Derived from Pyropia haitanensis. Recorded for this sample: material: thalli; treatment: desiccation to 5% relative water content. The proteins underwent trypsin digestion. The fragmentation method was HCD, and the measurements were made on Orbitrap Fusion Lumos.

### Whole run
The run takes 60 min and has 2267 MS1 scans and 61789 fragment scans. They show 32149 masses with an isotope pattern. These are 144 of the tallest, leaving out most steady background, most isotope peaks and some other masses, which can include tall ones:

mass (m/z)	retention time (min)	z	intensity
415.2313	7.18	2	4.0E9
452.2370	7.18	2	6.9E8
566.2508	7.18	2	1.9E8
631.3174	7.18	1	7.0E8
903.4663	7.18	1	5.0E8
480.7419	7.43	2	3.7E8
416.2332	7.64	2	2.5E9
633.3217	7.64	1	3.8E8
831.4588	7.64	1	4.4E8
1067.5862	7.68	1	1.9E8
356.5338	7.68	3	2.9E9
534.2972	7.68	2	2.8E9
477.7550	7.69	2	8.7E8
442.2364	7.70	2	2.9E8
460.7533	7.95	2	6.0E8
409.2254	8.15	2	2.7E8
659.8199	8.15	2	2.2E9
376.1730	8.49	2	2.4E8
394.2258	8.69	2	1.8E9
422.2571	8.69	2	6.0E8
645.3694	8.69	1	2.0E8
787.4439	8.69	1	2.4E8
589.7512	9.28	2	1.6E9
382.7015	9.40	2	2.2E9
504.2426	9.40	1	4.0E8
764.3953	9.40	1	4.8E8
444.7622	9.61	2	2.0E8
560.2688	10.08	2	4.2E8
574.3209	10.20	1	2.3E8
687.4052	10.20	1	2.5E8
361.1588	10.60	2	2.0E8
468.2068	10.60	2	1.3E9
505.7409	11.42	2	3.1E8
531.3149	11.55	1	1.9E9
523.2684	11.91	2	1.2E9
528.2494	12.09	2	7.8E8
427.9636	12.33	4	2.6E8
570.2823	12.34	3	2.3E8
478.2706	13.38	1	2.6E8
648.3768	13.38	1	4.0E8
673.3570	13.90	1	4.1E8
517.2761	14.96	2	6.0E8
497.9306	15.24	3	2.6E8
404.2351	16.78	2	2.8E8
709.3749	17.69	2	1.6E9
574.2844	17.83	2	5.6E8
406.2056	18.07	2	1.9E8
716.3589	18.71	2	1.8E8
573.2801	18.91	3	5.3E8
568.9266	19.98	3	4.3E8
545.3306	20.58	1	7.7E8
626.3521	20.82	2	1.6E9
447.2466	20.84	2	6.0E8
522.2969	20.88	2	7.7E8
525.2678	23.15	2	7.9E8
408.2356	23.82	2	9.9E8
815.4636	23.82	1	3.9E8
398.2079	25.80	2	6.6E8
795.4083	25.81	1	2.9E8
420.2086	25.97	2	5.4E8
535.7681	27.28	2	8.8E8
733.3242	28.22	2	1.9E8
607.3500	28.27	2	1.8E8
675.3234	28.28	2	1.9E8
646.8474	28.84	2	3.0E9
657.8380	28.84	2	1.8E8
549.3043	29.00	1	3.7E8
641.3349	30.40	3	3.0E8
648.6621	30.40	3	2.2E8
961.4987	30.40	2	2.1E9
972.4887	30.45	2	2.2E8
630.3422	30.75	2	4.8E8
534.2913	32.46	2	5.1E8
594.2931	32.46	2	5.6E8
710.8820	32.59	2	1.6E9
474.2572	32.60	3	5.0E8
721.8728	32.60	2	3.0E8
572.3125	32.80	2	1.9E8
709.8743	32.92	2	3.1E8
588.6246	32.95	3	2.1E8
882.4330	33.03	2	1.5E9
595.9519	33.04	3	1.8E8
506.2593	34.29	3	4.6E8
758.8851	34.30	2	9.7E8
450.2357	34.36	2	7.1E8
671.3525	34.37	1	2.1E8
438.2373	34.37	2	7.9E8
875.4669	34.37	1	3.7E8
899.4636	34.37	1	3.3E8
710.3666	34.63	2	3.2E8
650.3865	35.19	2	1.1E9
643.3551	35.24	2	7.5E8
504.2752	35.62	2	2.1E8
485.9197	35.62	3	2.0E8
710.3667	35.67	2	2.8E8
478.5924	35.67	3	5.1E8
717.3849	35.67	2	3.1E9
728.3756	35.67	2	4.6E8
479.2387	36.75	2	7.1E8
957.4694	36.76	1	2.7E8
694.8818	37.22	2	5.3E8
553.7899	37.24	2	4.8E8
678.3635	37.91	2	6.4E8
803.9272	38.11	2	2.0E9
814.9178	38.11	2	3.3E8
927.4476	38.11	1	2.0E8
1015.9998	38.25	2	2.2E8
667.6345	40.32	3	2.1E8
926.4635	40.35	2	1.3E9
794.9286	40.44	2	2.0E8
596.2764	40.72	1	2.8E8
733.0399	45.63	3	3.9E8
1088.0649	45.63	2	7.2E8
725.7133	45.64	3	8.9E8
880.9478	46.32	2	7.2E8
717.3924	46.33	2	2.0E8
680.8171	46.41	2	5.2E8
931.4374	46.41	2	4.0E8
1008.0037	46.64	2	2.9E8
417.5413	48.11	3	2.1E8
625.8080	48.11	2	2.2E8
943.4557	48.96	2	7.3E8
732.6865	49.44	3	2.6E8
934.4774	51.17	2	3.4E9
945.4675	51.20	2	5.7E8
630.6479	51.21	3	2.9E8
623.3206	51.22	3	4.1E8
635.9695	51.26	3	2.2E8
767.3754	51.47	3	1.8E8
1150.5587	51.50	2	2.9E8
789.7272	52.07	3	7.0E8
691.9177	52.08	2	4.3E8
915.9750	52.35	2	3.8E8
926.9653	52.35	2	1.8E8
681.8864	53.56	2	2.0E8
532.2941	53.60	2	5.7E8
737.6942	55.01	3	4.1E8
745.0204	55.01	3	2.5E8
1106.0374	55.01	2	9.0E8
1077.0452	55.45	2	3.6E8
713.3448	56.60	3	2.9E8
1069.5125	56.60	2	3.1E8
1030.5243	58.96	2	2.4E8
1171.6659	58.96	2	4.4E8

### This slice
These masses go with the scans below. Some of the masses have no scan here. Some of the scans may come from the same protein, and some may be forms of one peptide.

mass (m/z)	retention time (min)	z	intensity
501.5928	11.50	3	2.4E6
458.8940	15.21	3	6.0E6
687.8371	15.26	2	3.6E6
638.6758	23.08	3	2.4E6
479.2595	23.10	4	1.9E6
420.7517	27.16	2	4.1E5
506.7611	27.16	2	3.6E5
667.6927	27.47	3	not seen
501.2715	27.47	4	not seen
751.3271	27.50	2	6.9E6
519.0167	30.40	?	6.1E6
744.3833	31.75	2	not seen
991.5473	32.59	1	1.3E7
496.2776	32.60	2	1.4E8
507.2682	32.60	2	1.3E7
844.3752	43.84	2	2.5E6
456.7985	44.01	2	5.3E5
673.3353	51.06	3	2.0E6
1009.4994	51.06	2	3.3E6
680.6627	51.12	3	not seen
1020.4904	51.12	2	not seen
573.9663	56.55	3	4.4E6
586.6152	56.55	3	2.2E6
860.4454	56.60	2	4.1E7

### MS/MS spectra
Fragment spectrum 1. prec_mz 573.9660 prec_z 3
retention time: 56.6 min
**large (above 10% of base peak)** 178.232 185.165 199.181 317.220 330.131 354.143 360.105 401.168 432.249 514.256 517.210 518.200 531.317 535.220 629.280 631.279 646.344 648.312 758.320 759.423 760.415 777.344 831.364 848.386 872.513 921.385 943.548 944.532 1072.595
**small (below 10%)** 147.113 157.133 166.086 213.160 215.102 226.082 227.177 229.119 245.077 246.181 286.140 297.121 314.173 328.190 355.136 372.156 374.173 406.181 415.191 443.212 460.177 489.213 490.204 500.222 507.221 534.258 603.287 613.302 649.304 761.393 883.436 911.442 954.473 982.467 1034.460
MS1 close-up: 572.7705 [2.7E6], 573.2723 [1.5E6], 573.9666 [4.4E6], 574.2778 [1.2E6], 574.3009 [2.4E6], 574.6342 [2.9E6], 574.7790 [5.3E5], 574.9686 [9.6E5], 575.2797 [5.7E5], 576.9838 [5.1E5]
Rank 1: ENAGYIEALLDVDAVK
Match confidence: 0.99
Other candidates: n/a
Fragment ions:
* 147.11 = y1 +K
* 246.18 = y2 +V
* 317.22 = y3 +A
* 432.25 = y4 +D
* 531.32 = y5 +V
* 646.34 = y6 +D
* 759.42 = y7 +L
* 872.51 = y8 +L
* 943.55 = y9 +A
* 1072.60 = y10 +E
* 372.16 = b4
* 535.22 = b5 +Y
* 648.31 = b6 +I
* 777.34 = b7 +E
* 848.39 = b8 +A
* 226.08 = b2-18
* 297.12 = b3-18
* 354.14 = b4-18
* 517.21 = b5-18
* 518.20 = b5-17
* 631.28 = b6-17
* 831.36 = b8-17
* 507.22 = a5
* 199.18 = int(LL-28)
* 215.10 = int(DV)
* 227.18 = int(LL)
* 229.12 = int(LD)
* 286.14 = int(VDA)
* 314.17 = int(IEA)
* 328.19 = int(LDV)
* 330.13 = int(DVD)
* 401.17 = int(DVDA)
* 443.21 = int(LDVD)

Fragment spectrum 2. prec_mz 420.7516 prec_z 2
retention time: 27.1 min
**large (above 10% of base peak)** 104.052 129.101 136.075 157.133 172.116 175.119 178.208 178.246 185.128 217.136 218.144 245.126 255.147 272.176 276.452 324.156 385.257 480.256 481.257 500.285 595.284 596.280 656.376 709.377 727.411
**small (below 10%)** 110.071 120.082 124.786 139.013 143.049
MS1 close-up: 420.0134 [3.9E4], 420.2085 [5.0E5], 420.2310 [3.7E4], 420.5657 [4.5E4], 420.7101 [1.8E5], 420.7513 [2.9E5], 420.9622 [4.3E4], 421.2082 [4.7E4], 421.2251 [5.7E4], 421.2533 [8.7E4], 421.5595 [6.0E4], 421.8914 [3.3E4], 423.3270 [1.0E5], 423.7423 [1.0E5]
Rank 1: IAGVDLPR
Match confidence: 0.99
Other candidates: n/a
Fragment ions:
* 175.12 = y1 +R
* 272.18 = y2 +P
* 385.26 = y3 +L
* 500.29 = y4 +D
* 656.38 = y6 +GV
* 727.41 = y7 +A
* 185.13 = b2 +IA
* 255.15 = y2-17
* 157.13 = a2

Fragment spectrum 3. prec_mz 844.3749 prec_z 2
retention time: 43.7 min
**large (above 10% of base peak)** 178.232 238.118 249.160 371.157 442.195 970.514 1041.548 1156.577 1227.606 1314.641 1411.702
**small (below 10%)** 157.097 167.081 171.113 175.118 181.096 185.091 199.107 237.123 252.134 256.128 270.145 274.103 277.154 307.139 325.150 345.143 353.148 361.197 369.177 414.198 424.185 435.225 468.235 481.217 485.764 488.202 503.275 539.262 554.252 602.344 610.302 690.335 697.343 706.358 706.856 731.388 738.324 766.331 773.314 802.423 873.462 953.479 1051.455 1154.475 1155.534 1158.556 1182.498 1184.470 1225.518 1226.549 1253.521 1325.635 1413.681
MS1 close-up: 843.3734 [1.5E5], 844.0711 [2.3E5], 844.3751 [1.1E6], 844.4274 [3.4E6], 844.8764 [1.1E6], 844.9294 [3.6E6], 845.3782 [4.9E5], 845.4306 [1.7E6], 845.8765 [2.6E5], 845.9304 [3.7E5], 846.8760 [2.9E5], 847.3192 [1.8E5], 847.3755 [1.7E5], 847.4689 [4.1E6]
Rank 1: AQSGHPGMPMGMAPTAF
Match confidence: 0.80
Other candidates: another sequence or form (0.20)
Fragment ions:
* 237.12 = y2 +AF
* 435.23 = y4 +PT
* 481.22 = b5
* 766.33 = b8 +PGM
* 1051.46 = b11 +PMG
* 1182.50 = b12 +M
* 1253.52 = b13 +A

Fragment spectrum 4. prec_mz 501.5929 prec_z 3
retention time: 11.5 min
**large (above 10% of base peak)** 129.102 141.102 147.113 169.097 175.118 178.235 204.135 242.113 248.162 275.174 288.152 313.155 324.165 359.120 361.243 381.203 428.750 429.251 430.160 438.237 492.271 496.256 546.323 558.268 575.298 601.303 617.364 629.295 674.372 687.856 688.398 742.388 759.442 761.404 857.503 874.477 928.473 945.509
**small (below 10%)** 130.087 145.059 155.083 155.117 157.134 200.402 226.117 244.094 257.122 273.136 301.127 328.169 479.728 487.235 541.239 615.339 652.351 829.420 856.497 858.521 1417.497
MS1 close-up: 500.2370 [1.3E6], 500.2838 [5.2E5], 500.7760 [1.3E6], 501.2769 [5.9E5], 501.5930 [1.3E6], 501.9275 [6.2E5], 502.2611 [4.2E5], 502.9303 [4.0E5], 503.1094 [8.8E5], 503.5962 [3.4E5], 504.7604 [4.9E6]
Rank 1: KAADGDAISVHYAGK
Match confidence: 0.99
Other candidates: n/a
Fragment ions:
* 147.11 = y1 +K
* 204.14 = y2 +G
* 275.17 = y3 +A
* 438.24 = y4 +Y
* 575.30 = y5 +H
* 288.15 = y5^2+
* 674.37 = y6 +V
* 761.40 = y7 +S
* 381.20 = y7^2+
* 874.48 = y8 +I
* 945.51 = y9 +A
* 629.30 = b7
* 742.39 = b8 +I
* 829.42 = b9 +S
* 928.47 = b10 +V
* 129.10 = y1-18
* 130.09 = y1-17
* 558.27 = y5-17
* 541.24 = b6-17
* 244.09 = int(ADG)
* 359.12 = int(ADGD)
* 487.24 = int(SVHY)

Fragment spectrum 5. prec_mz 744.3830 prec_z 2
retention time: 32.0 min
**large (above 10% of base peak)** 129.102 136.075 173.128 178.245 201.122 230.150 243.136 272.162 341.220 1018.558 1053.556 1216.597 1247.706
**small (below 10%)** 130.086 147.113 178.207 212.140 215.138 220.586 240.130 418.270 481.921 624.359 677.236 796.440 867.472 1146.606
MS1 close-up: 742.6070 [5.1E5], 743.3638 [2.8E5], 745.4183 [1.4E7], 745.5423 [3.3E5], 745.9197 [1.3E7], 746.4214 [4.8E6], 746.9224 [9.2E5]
Rank 1: SLAYGEAGMGPIPPK
Match confidence: 0.99
Other candidates: n/a
Fragment ions:
* 147.11 = y1 +K
* 341.22 = y3 +PP
* 796.44 = y8
* 867.47 = y9 +A
* 1053.56 = y11 +GE
* 1216.60 = y12 +Y
* 201.12 = b2 +SL
* 272.16 = b3 +A
* 129.10 = y1-18
* 130.09 = y1-17
* 173.13 = a2
* 136.08 = immonium Y

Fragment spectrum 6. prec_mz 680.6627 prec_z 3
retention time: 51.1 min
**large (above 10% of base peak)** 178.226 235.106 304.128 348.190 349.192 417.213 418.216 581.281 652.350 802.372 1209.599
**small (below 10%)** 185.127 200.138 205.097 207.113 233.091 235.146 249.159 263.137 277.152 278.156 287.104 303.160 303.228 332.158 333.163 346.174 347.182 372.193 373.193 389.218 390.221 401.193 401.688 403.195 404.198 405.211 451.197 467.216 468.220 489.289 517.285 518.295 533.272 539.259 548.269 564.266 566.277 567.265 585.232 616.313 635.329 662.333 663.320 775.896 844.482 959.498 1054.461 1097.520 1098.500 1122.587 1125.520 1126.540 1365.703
Rank 1: AAAFESAVVEGALPGDWEAK with a sodium ion in place of a proton (+21.982 Da); the site is not settled
Match confidence: 0.35
Other candidates: another sequence or form (0.65)
Fragment ions:
* 533.27 = y4
* 802.37 = y7 +PGD
* 401.69 = y7^2+
* 1125.52 = b12
* 200.14 = y2-18
* 1097.52 = a12

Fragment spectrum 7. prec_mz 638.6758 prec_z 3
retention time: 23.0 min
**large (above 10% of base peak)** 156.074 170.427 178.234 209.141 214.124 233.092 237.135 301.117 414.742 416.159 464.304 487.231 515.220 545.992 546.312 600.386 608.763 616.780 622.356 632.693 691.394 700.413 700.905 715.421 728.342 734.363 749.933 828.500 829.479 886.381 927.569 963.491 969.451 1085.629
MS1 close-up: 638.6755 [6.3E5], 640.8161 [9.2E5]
Rank 1: YDHVGVGTGTVIDRPSIK
Match confidence: 0.99
Other candidates: n/a
Fragment ions:
* 600.39 = y5
* 715.42 = y6 +D
* 828.50 = y7 +I
* 927.57 = y8 +V
* 1085.63 = y10 +GT
* 622.36 = y12^2+ +GT
* 700.41 = y14^2+ +GV
* 749.93 = y15^2+ +V
* 416.16 = b3 +YDH
* 515.22 = b4 +V
* 728.34 = b7 +GVG
* 691.39 = y14-18^2+
* 969.45 = b10-18
* 487.23 = a4
* 209.14 = int(HV-28)
* 237.14 = int(HV)

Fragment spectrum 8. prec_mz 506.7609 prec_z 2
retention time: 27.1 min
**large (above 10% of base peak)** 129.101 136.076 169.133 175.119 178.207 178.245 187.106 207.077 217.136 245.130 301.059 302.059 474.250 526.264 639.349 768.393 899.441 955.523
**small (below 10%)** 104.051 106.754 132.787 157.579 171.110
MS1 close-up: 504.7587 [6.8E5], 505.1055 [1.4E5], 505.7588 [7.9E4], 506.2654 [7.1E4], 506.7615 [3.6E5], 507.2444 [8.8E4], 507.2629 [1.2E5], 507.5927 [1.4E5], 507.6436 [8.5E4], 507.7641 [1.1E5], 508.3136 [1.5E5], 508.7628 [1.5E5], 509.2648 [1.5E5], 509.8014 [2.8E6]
Rank 1: LMEISTYR
Match confidence: 0.99
Other candidates: n/a
Fragment ions:
* 175.12 = y1 +R
* 526.26 = y4 +STY
* 639.35 = y5 +I
* 768.39 = y6 +E
* 899.44 = y7 +M
* 245.13 = b2 +LM
* 217.14 = a2
* 104.05 = immonium M
* 136.08 = immonium Y

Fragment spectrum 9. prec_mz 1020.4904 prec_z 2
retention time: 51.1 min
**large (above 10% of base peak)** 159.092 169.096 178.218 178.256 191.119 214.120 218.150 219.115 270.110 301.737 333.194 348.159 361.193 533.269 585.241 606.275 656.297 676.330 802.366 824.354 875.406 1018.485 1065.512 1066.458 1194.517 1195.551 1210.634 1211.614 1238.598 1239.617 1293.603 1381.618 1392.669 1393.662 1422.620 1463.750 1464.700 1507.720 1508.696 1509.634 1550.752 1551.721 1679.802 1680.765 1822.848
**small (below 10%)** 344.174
Rank 1: AAAFESAVVEGALPGDWEAK with a sodium ion in place of a proton (+21.982 Da); the site is not settled
Match confidence: 0.40
Other candidates: another sequence or form (0.60)
Fragment ions:
* 218.15 = y2 +AK
* 533.27 = y4 +WE
* 802.37 = y7 +PGD
* 1194.52 = y11
* 1293.60 = y12 +V
* 1550.75 = y15 +SAV
* 1679.80 = y16 +E
* 214.12 = b3 +AAA
* 361.19 = b4 +F
* 1238.60 = b13
* 1392.67 = b15 +PG
* 1507.72 = b16 +D
* 1822.85 = b18 +WE
* 333.19 = a4
* 270.11 = int(PGD)
* 159.09 = immonium W
* 1393.66 = b15 M+1

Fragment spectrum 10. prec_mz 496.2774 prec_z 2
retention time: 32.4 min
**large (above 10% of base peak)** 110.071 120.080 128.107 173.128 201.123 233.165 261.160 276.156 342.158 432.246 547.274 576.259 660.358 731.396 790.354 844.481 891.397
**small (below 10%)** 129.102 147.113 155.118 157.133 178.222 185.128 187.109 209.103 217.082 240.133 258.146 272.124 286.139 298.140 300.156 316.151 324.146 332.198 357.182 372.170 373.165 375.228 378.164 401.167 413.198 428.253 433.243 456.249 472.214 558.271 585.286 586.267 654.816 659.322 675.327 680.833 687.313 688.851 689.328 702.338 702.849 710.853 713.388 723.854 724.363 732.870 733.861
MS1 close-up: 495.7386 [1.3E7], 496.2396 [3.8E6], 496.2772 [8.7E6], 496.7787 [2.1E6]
Rank 1: FLAVDAVEK
Match confidence: 0.98
Other candidates: n/a
Fragment ions:
* 147.11 = y1 +K
* 276.16 = y2 +E
* 375.23 = y3 +V
* 660.36 = y6 +VDA
* 731.40 = y7 +A
* 844.48 = y8 +L
* 261.16 = b2 +FL
* 332.20 = b3 +A
* 129.10 = y1-18
* 258.15 = y2-18
* 428.25 = y4-18
* 713.39 = y7-18
* 233.17 = a2
* 157.13 = int(LA-28)
* 185.13 = int(LA)
* 286.14 = int(AVD)
* 300.16 = int(AVE)
* 120.08 = immonium F

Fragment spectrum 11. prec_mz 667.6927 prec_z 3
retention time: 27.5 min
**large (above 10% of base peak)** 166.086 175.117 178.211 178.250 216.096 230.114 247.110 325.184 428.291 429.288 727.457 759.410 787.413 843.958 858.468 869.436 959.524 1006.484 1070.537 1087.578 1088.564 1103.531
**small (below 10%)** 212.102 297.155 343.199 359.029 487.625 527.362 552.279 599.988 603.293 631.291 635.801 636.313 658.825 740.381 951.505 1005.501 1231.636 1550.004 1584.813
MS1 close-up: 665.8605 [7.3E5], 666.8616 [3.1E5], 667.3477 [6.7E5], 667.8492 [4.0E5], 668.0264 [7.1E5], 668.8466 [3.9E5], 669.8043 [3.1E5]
Rank 1: VSQIGATLKPHEYIGMTR
Match confidence: 0.99
Other candidates: n/a
Fragment ions:
* 175.12 = y1 +R
* 740.38 = y6
* 869.44 = y7 +E
* 1006.48 = y8 +H
* 1103.53 = y9 +P
* 552.28 = y9^2+
* 1231.64 = y10 +K
* 787.41 = y14^2+
* 843.96 = y15^2+ +I
* 951.51 = y17^2+ +SQ
* 297.16 = b3-18
* 212.10 = int(GAT-18)
* 230.11 = int(GAT)
* 343.20 = int(IGAT)

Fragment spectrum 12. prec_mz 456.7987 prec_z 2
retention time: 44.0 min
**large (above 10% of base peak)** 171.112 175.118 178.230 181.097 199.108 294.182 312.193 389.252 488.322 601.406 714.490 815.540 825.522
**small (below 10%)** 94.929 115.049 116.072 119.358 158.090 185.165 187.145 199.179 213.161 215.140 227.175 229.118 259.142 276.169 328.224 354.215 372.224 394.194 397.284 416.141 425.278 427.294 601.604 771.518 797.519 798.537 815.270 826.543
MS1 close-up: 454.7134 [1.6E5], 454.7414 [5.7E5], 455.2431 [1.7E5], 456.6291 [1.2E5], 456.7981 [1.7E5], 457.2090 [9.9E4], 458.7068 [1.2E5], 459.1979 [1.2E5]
Rank 1: PTLLVLTR
Match confidence: 0.99
Other candidates: n/a
Fragment ions:
* 175.12 = y1 +R
* 276.17 = y2 +T
* 389.25 = y3 +L
* 488.32 = y4 +V
* 601.41 = y5 +L
* 714.49 = y6 +L
* 815.54 = y7 +T
* 199.11 = b2 +PT
* 312.19 = b3 +L
* 425.28 = b4 +L
* 158.09 = y1-17
* 259.14 = y2-17
* 372.22 = y3-17
* 181.10 = b2-18
* 294.18 = b3-18
* 171.11 = a2
* 397.28 = a4
* 185.17 = int(LV-28)
* 187.15 = int(TL-28)
* 199.18 = int(LL-28)
* 213.16 = int(LV)
* 215.14 = int(TL)
* 227.18 = int(LL)
* 328.22 = int(TLL)
* 427.29 = int(TLLV)

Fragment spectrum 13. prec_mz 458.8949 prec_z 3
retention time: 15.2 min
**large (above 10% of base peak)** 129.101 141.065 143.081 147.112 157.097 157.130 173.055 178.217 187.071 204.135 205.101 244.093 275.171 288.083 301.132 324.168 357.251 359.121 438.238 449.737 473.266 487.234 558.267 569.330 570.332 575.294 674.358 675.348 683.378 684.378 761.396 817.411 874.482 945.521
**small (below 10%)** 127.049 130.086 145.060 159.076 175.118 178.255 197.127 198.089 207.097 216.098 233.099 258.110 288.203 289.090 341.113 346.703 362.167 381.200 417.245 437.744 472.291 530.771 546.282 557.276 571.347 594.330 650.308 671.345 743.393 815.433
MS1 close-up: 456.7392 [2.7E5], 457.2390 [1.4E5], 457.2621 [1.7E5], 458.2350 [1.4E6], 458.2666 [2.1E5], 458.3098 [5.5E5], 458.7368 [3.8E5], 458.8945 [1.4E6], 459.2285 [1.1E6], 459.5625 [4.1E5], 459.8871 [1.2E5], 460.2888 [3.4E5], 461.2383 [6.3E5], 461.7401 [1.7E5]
Relative to scan 4, this peptide measures about 128.09 Da lighter. Recurring here: that scan's y3, y4, y5, y6, y7, y7^2+, y8 and y9.
Rank 1: AADGDAISVHYAGK
Match confidence: 0.99
Other candidates: n/a
Fragment ions:
* 147.11 = y1 +K
* 204.14 = y2 +G
* 275.17 = y3 +A
* 438.24 = y4 +Y
* 575.29 = y5 +H
* 674.36 = y6 +V
* 761.40 = y7 +S
* 381.20 = y7^2+
* 874.48 = y8 +I
* 437.74 = y8^2+
* 945.52 = y9 +A
* 473.27 = y9^2+
* 530.77 = y10^2+ +D
* 143.08 = b2 +AA
* 258.11 = b3 +D
* 129.10 = y1-18
* 130.09 = y1-17
* 558.27 = y5-17
* 743.39 = y7-18
* 244.09 = int(ADG)
* 288.08 = int(DGD)
* 324.17 = int(SVH)
* 359.12 = int(ADGD)
* 487.23 = int(SVHY)

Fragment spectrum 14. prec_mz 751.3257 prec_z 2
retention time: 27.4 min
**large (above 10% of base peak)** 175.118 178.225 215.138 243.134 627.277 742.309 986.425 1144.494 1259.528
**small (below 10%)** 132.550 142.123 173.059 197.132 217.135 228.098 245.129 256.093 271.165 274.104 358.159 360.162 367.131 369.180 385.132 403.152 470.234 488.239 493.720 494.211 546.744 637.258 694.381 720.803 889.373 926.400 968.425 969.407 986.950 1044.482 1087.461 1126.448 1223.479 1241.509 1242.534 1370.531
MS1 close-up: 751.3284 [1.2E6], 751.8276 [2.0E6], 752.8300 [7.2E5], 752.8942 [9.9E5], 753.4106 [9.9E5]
Rank 1: LEDGTPFDSSYDR
Match confidence: 0.99
Other candidates: n/a
Fragment ions:
* 175.12 = y1 +R
* 627.28 = y5
* 742.31 = y6 +D
* 889.37 = y7 +F
* 986.43 = y8 +P
* 493.72 = y8^2+
* 1087.46 = y9 +T
* 1144.49 = y10 +G
* 1259.53 = y11 +D
* 243.13 = b2 +LE
* 358.16 = b3 +D
* 968.43 = y8-18
* 969.41 = y8-17
* 1241.51 = y11-18
* 1370.53 = y12-18
* 215.14 = a2
* 217.14 = int(PF-28)
* 245.13 = int(PF)
* 256.09 = int(DGT-18)
* 274.10 = int(DGT)

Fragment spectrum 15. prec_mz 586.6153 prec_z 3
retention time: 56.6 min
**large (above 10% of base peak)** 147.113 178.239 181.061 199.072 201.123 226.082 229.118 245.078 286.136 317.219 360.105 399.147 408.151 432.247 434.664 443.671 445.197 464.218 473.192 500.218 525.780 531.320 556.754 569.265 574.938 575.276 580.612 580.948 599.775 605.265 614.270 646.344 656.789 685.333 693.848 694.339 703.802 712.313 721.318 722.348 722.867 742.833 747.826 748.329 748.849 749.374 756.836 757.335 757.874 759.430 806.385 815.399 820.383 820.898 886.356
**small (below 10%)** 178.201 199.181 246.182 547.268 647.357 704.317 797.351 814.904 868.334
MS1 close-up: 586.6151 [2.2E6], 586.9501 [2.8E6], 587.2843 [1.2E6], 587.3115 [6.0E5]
Relative to scan 1, this peptide measures about 37.95 Da heavier. Shared peaks include that scan's y1, y2, y3, y4, y5, y6 and y7.
Rank 1: ENAGYIEALLDVDAVK with a calcium ion in place of two protons (+37.947 Da); the site is not settled
Match confidence: 0.90
Other candidates: n/a
Fragment ions:
* 147.11 = y1 +K
* 246.18 = y2 +V
* 317.22 = y3 +A
* 432.25 = y4 +D
* 531.32 = y5 +V
* 646.34 = y6 +D
* 759.43 = y7 +L
* 693.85 = y12^2+
* 722.35 = y13^2+ +G
* 757.87 = y14^2+ +A
* 814.90 = y15^2+ +N
* 547.27 = y10-17^2+
* 685.33 = y12-17^2+
* 749.37 = y14-17^2+
* 806.39 = y15-17^2+
* 226.08 = b2-18
* 580.61 = prec-18^3+
* 580.95 = prec-17^3+
* 815.40 = y15^2+ M+1

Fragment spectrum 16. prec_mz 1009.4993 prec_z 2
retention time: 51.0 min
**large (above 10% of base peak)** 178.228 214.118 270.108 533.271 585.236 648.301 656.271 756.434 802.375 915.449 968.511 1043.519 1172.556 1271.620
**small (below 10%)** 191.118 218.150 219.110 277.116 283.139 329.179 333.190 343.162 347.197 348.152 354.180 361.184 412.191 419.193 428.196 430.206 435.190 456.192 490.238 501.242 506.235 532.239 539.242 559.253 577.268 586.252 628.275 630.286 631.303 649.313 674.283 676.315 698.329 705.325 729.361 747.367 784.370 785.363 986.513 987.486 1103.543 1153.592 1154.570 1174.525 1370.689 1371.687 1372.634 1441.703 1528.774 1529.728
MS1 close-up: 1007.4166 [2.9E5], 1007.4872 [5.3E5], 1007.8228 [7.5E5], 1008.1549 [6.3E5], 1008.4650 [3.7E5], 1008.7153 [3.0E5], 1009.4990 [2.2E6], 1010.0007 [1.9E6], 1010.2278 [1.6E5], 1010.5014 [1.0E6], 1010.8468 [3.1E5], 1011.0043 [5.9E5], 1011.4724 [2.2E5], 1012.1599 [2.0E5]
Rank 1: AAAFESAVVEGALPGDWEAK
Match confidence: 0.99
Other candidates: n/a
Fragment ions:
* 218.15 = y2 +AK
* 347.20 = y3 +E
* 533.27 = y4 +W
* 705.33 = y6 +GD
* 802.38 = y7 +P
* 915.45 = y8 +L
* 986.51 = y9 +A
* 1043.52 = y10 +G
* 1172.56 = y11 +E
* 1271.62 = y12 +V
* 1528.77 = y15 +SAV
* 214.12 = b3 +AAA
* 361.18 = b4 +F
* 490.24 = b5 +E
* 577.27 = b6 +S
* 648.30 = b7 +A
* 747.37 = b8 +V
* 1103.54 = b12
* 1370.69 = b15 +LPG
* 329.18 = y3-18
* 784.37 = y7-18
* 1154.57 = y11-18
* 559.25 = b6-18
* 630.29 = b7-18
* 729.36 = b8-18
* 333.19 = a4
* 270.11 = int(PGD)
* 277.12 = int(FE)
* 419.19 = int(AAFE)
* 435.19 = int(AFES)
* 456.19 = int(PGDW)
* 585.24 = int(PGDWE)
* 656.27 = int(PGDWEA)
* 1371.69 = b15 M+1

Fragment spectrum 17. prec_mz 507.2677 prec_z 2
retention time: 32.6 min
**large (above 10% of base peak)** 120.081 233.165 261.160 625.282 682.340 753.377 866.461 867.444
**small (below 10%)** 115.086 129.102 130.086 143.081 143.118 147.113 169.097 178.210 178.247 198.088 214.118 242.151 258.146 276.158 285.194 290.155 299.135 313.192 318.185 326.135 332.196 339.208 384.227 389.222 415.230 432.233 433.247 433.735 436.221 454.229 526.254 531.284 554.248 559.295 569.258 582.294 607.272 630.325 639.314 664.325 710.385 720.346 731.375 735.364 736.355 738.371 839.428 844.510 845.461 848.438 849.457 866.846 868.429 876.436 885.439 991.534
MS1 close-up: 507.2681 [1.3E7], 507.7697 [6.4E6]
Against scan 10, the neutral mass is about 21.98 Da heavier. Recurring here: scan 10's b2, b3, y1 and y2. Shifted by that mass: scan 10's y6 to 682.34, y7 to 753.38, y8 to 866.46.
Rank 1: FLAVDAVEK plus a sodium ion in place of a proton (+21.982 Da), site not determined
Match confidence: 0.90
Other candidates: n/a
Fragment ions:
* 147.11 = y1 +K
* 276.16 = y2 +E
* 682.34 = y6
* 753.38 = y7 +A
* 866.46 = y8 +L
* 433.74 = y8^2+
* 261.16 = b2 +FL
* 332.20 = b3 +A
* 639.31 = b6 +VD(na)A
* 738.37 = b7 +V
* 129.10 = y1-18
* 130.09 = y1-17
* 258.15 = y2-18
* 664.33 = y6-18
* 735.36 = y7-18
* 736.36 = y7-17
* 848.44 = y8-18
* 233.17 = a2
* 710.39 = a7
* 120.08 = immonium F

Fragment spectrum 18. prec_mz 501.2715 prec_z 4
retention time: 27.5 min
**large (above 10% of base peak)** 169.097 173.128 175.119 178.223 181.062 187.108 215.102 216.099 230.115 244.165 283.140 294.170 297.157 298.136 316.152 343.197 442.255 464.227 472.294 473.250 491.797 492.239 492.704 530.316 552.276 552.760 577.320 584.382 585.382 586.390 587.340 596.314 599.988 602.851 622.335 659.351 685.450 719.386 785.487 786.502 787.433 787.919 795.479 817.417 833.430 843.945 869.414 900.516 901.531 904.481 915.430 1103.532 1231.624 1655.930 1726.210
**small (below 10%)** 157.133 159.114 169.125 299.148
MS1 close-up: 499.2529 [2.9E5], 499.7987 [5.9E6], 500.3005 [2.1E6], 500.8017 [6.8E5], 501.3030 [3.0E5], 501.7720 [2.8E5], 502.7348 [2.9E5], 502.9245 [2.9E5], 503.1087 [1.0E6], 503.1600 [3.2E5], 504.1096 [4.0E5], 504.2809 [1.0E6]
Rank 1: VSQIGATLKPHEYIGMTR selected as M+1
Match confidence: 0.90
Other candidates: n/a
Fragment ions:
* 175.12 = y1 +R
* 464.23 = y4 +GMT
* 577.32 = y5 +I
* 869.41 = y7 +EY
* 1103.53 = y9 +PH
* 552.28 = y9^2+
* 1231.62 = y10 +K
* 843.95 = y15^2+
* 187.11 = b2 +VS
* 169.10 = b2-18
* 297.16 = b3-18
* 298.14 = b3-17
* 622.34 = b12-18^2+
* 159.11 = a2
* 230.12 = int(GAT)
* 343.20 = int(IGAT)

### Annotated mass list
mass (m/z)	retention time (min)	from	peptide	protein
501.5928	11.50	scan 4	KAADGDAISVHYAGK	Uncharacterized protein (A0ACC3C9Q3)
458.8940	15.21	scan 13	AADGDAISVHYAGK	Uncharacterized protein (A0ACC3C9Q3)
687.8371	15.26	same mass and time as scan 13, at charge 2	AADGDAISVHYAGK	Uncharacterized protein (A0ACC3C9Q3)
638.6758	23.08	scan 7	YDHVGVGTGTVIDRPSIK	Uncharacterized protein (A0ACC3BUE5)
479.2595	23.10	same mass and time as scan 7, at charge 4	YDHVGVGTGTVIDRPSIK	Uncharacterized protein (A0ACC3BUE5)
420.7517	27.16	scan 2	IAGVDLPR	rps13
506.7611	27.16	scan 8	LMEISTYR	rps13
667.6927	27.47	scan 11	VSQIGATLKPHEYIGMTR	Uncharacterized protein (A0ACC3BUE5)
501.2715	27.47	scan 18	VSQIGATLKPHEYIGMTR selected as M+1	Uncharacterized protein (A0ACC3BUE5)
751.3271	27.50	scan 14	LEDGTPFDSSYDR	Uncharacterized protein (A0ACC3C9Q3)
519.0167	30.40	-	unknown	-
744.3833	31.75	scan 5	SLAYGEAGMGPIPPK	Uncharacterized protein (A0ACC3C9Q3)
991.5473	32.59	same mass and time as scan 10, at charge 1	FLAVDAVEK	Uncharacterized protein (A0ACC3CEI0)
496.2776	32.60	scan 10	FLAVDAVEK	Uncharacterized protein (A0ACC3CEI0)
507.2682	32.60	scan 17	FLAVDAVEK plus a sodium ion in place of a proton (+21.982 Da), site not determined	Uncharacterized protein (A0ACC3CEI0)
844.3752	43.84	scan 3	AQSGHPGMPMGMAPTAF (uncertain)	Uncharacterized protein (A0ACC3CEI0), if the peptide is right
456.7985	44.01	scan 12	PTLLVLTR	Uncharacterized protein (A0ACC3CEI0)
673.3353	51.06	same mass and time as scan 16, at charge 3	AAAFESAVVEGALPGDWEAK	Uncharacterized protein (A0ACC3CEI0)
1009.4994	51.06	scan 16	AAAFESAVVEGALPGDWEAK	Uncharacterized protein (A0ACC3CEI0)
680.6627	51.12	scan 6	AAAFESAVVEGALPGDWEAK plus a sodium ion in place of a proton (+21.982 Da), site not determined (only a guess)	Uncharacterized protein (A0ACC3CEI0), if the peptide is right
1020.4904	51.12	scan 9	AAAFESAVVEGALPGDWEAK with a sodium ion in place of a proton (+21.982 Da) (unlocalised) (only a guess)	Uncharacterized protein (A0ACC3CEI0), if the peptide is right
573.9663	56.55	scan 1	ENAGYIEALLDVDAVK	Uncharacterized protein (A0ACC3BXP8)
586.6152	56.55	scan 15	ENAGYIEALLDVDAVK with a calcium ion in place of two protons (+37.947 Da); the site is not settled	Uncharacterized protein (A0ACC3BXP8)
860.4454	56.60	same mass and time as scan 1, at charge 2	ENAGYIEALLDVDAVK	Uncharacterized protein (A0ACC3BXP8)

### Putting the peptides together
- Scans 2 and 8: 2 peptides of Small ribosomal subunit protein uS13c (rps13, M9PQY9, Pyropia haitanensis). These scans cover residues 4-11 and 81-88 of its 126 residues.
- Scans 4, 5, 13 and 14: 4 peptides of Uncharacterized protein (I4F81_009048, A0ACC3C9Q3, Pyropia yezoensis). These scans cover residues 106-133 and 170-184 of its 208 residues.
- Scans 7, 11 and 18: 2 peptides of Uncharacterized protein (I4F81_003665, A0ACC3BUE5, Pyropia yezoensis). These scans cover residues 138-155 and 282-299 of its 477 residues.
- Scans 10, 12, 16 and 17: 3 peptides of Uncharacterized protein (I4F81_011076, A0ACC3CEI0, Pyropia yezoensis). These scans cover residues 81-89, 393-412 and 583-590 of its 734 residues. Scans 3, 6 and 9 may belong here too.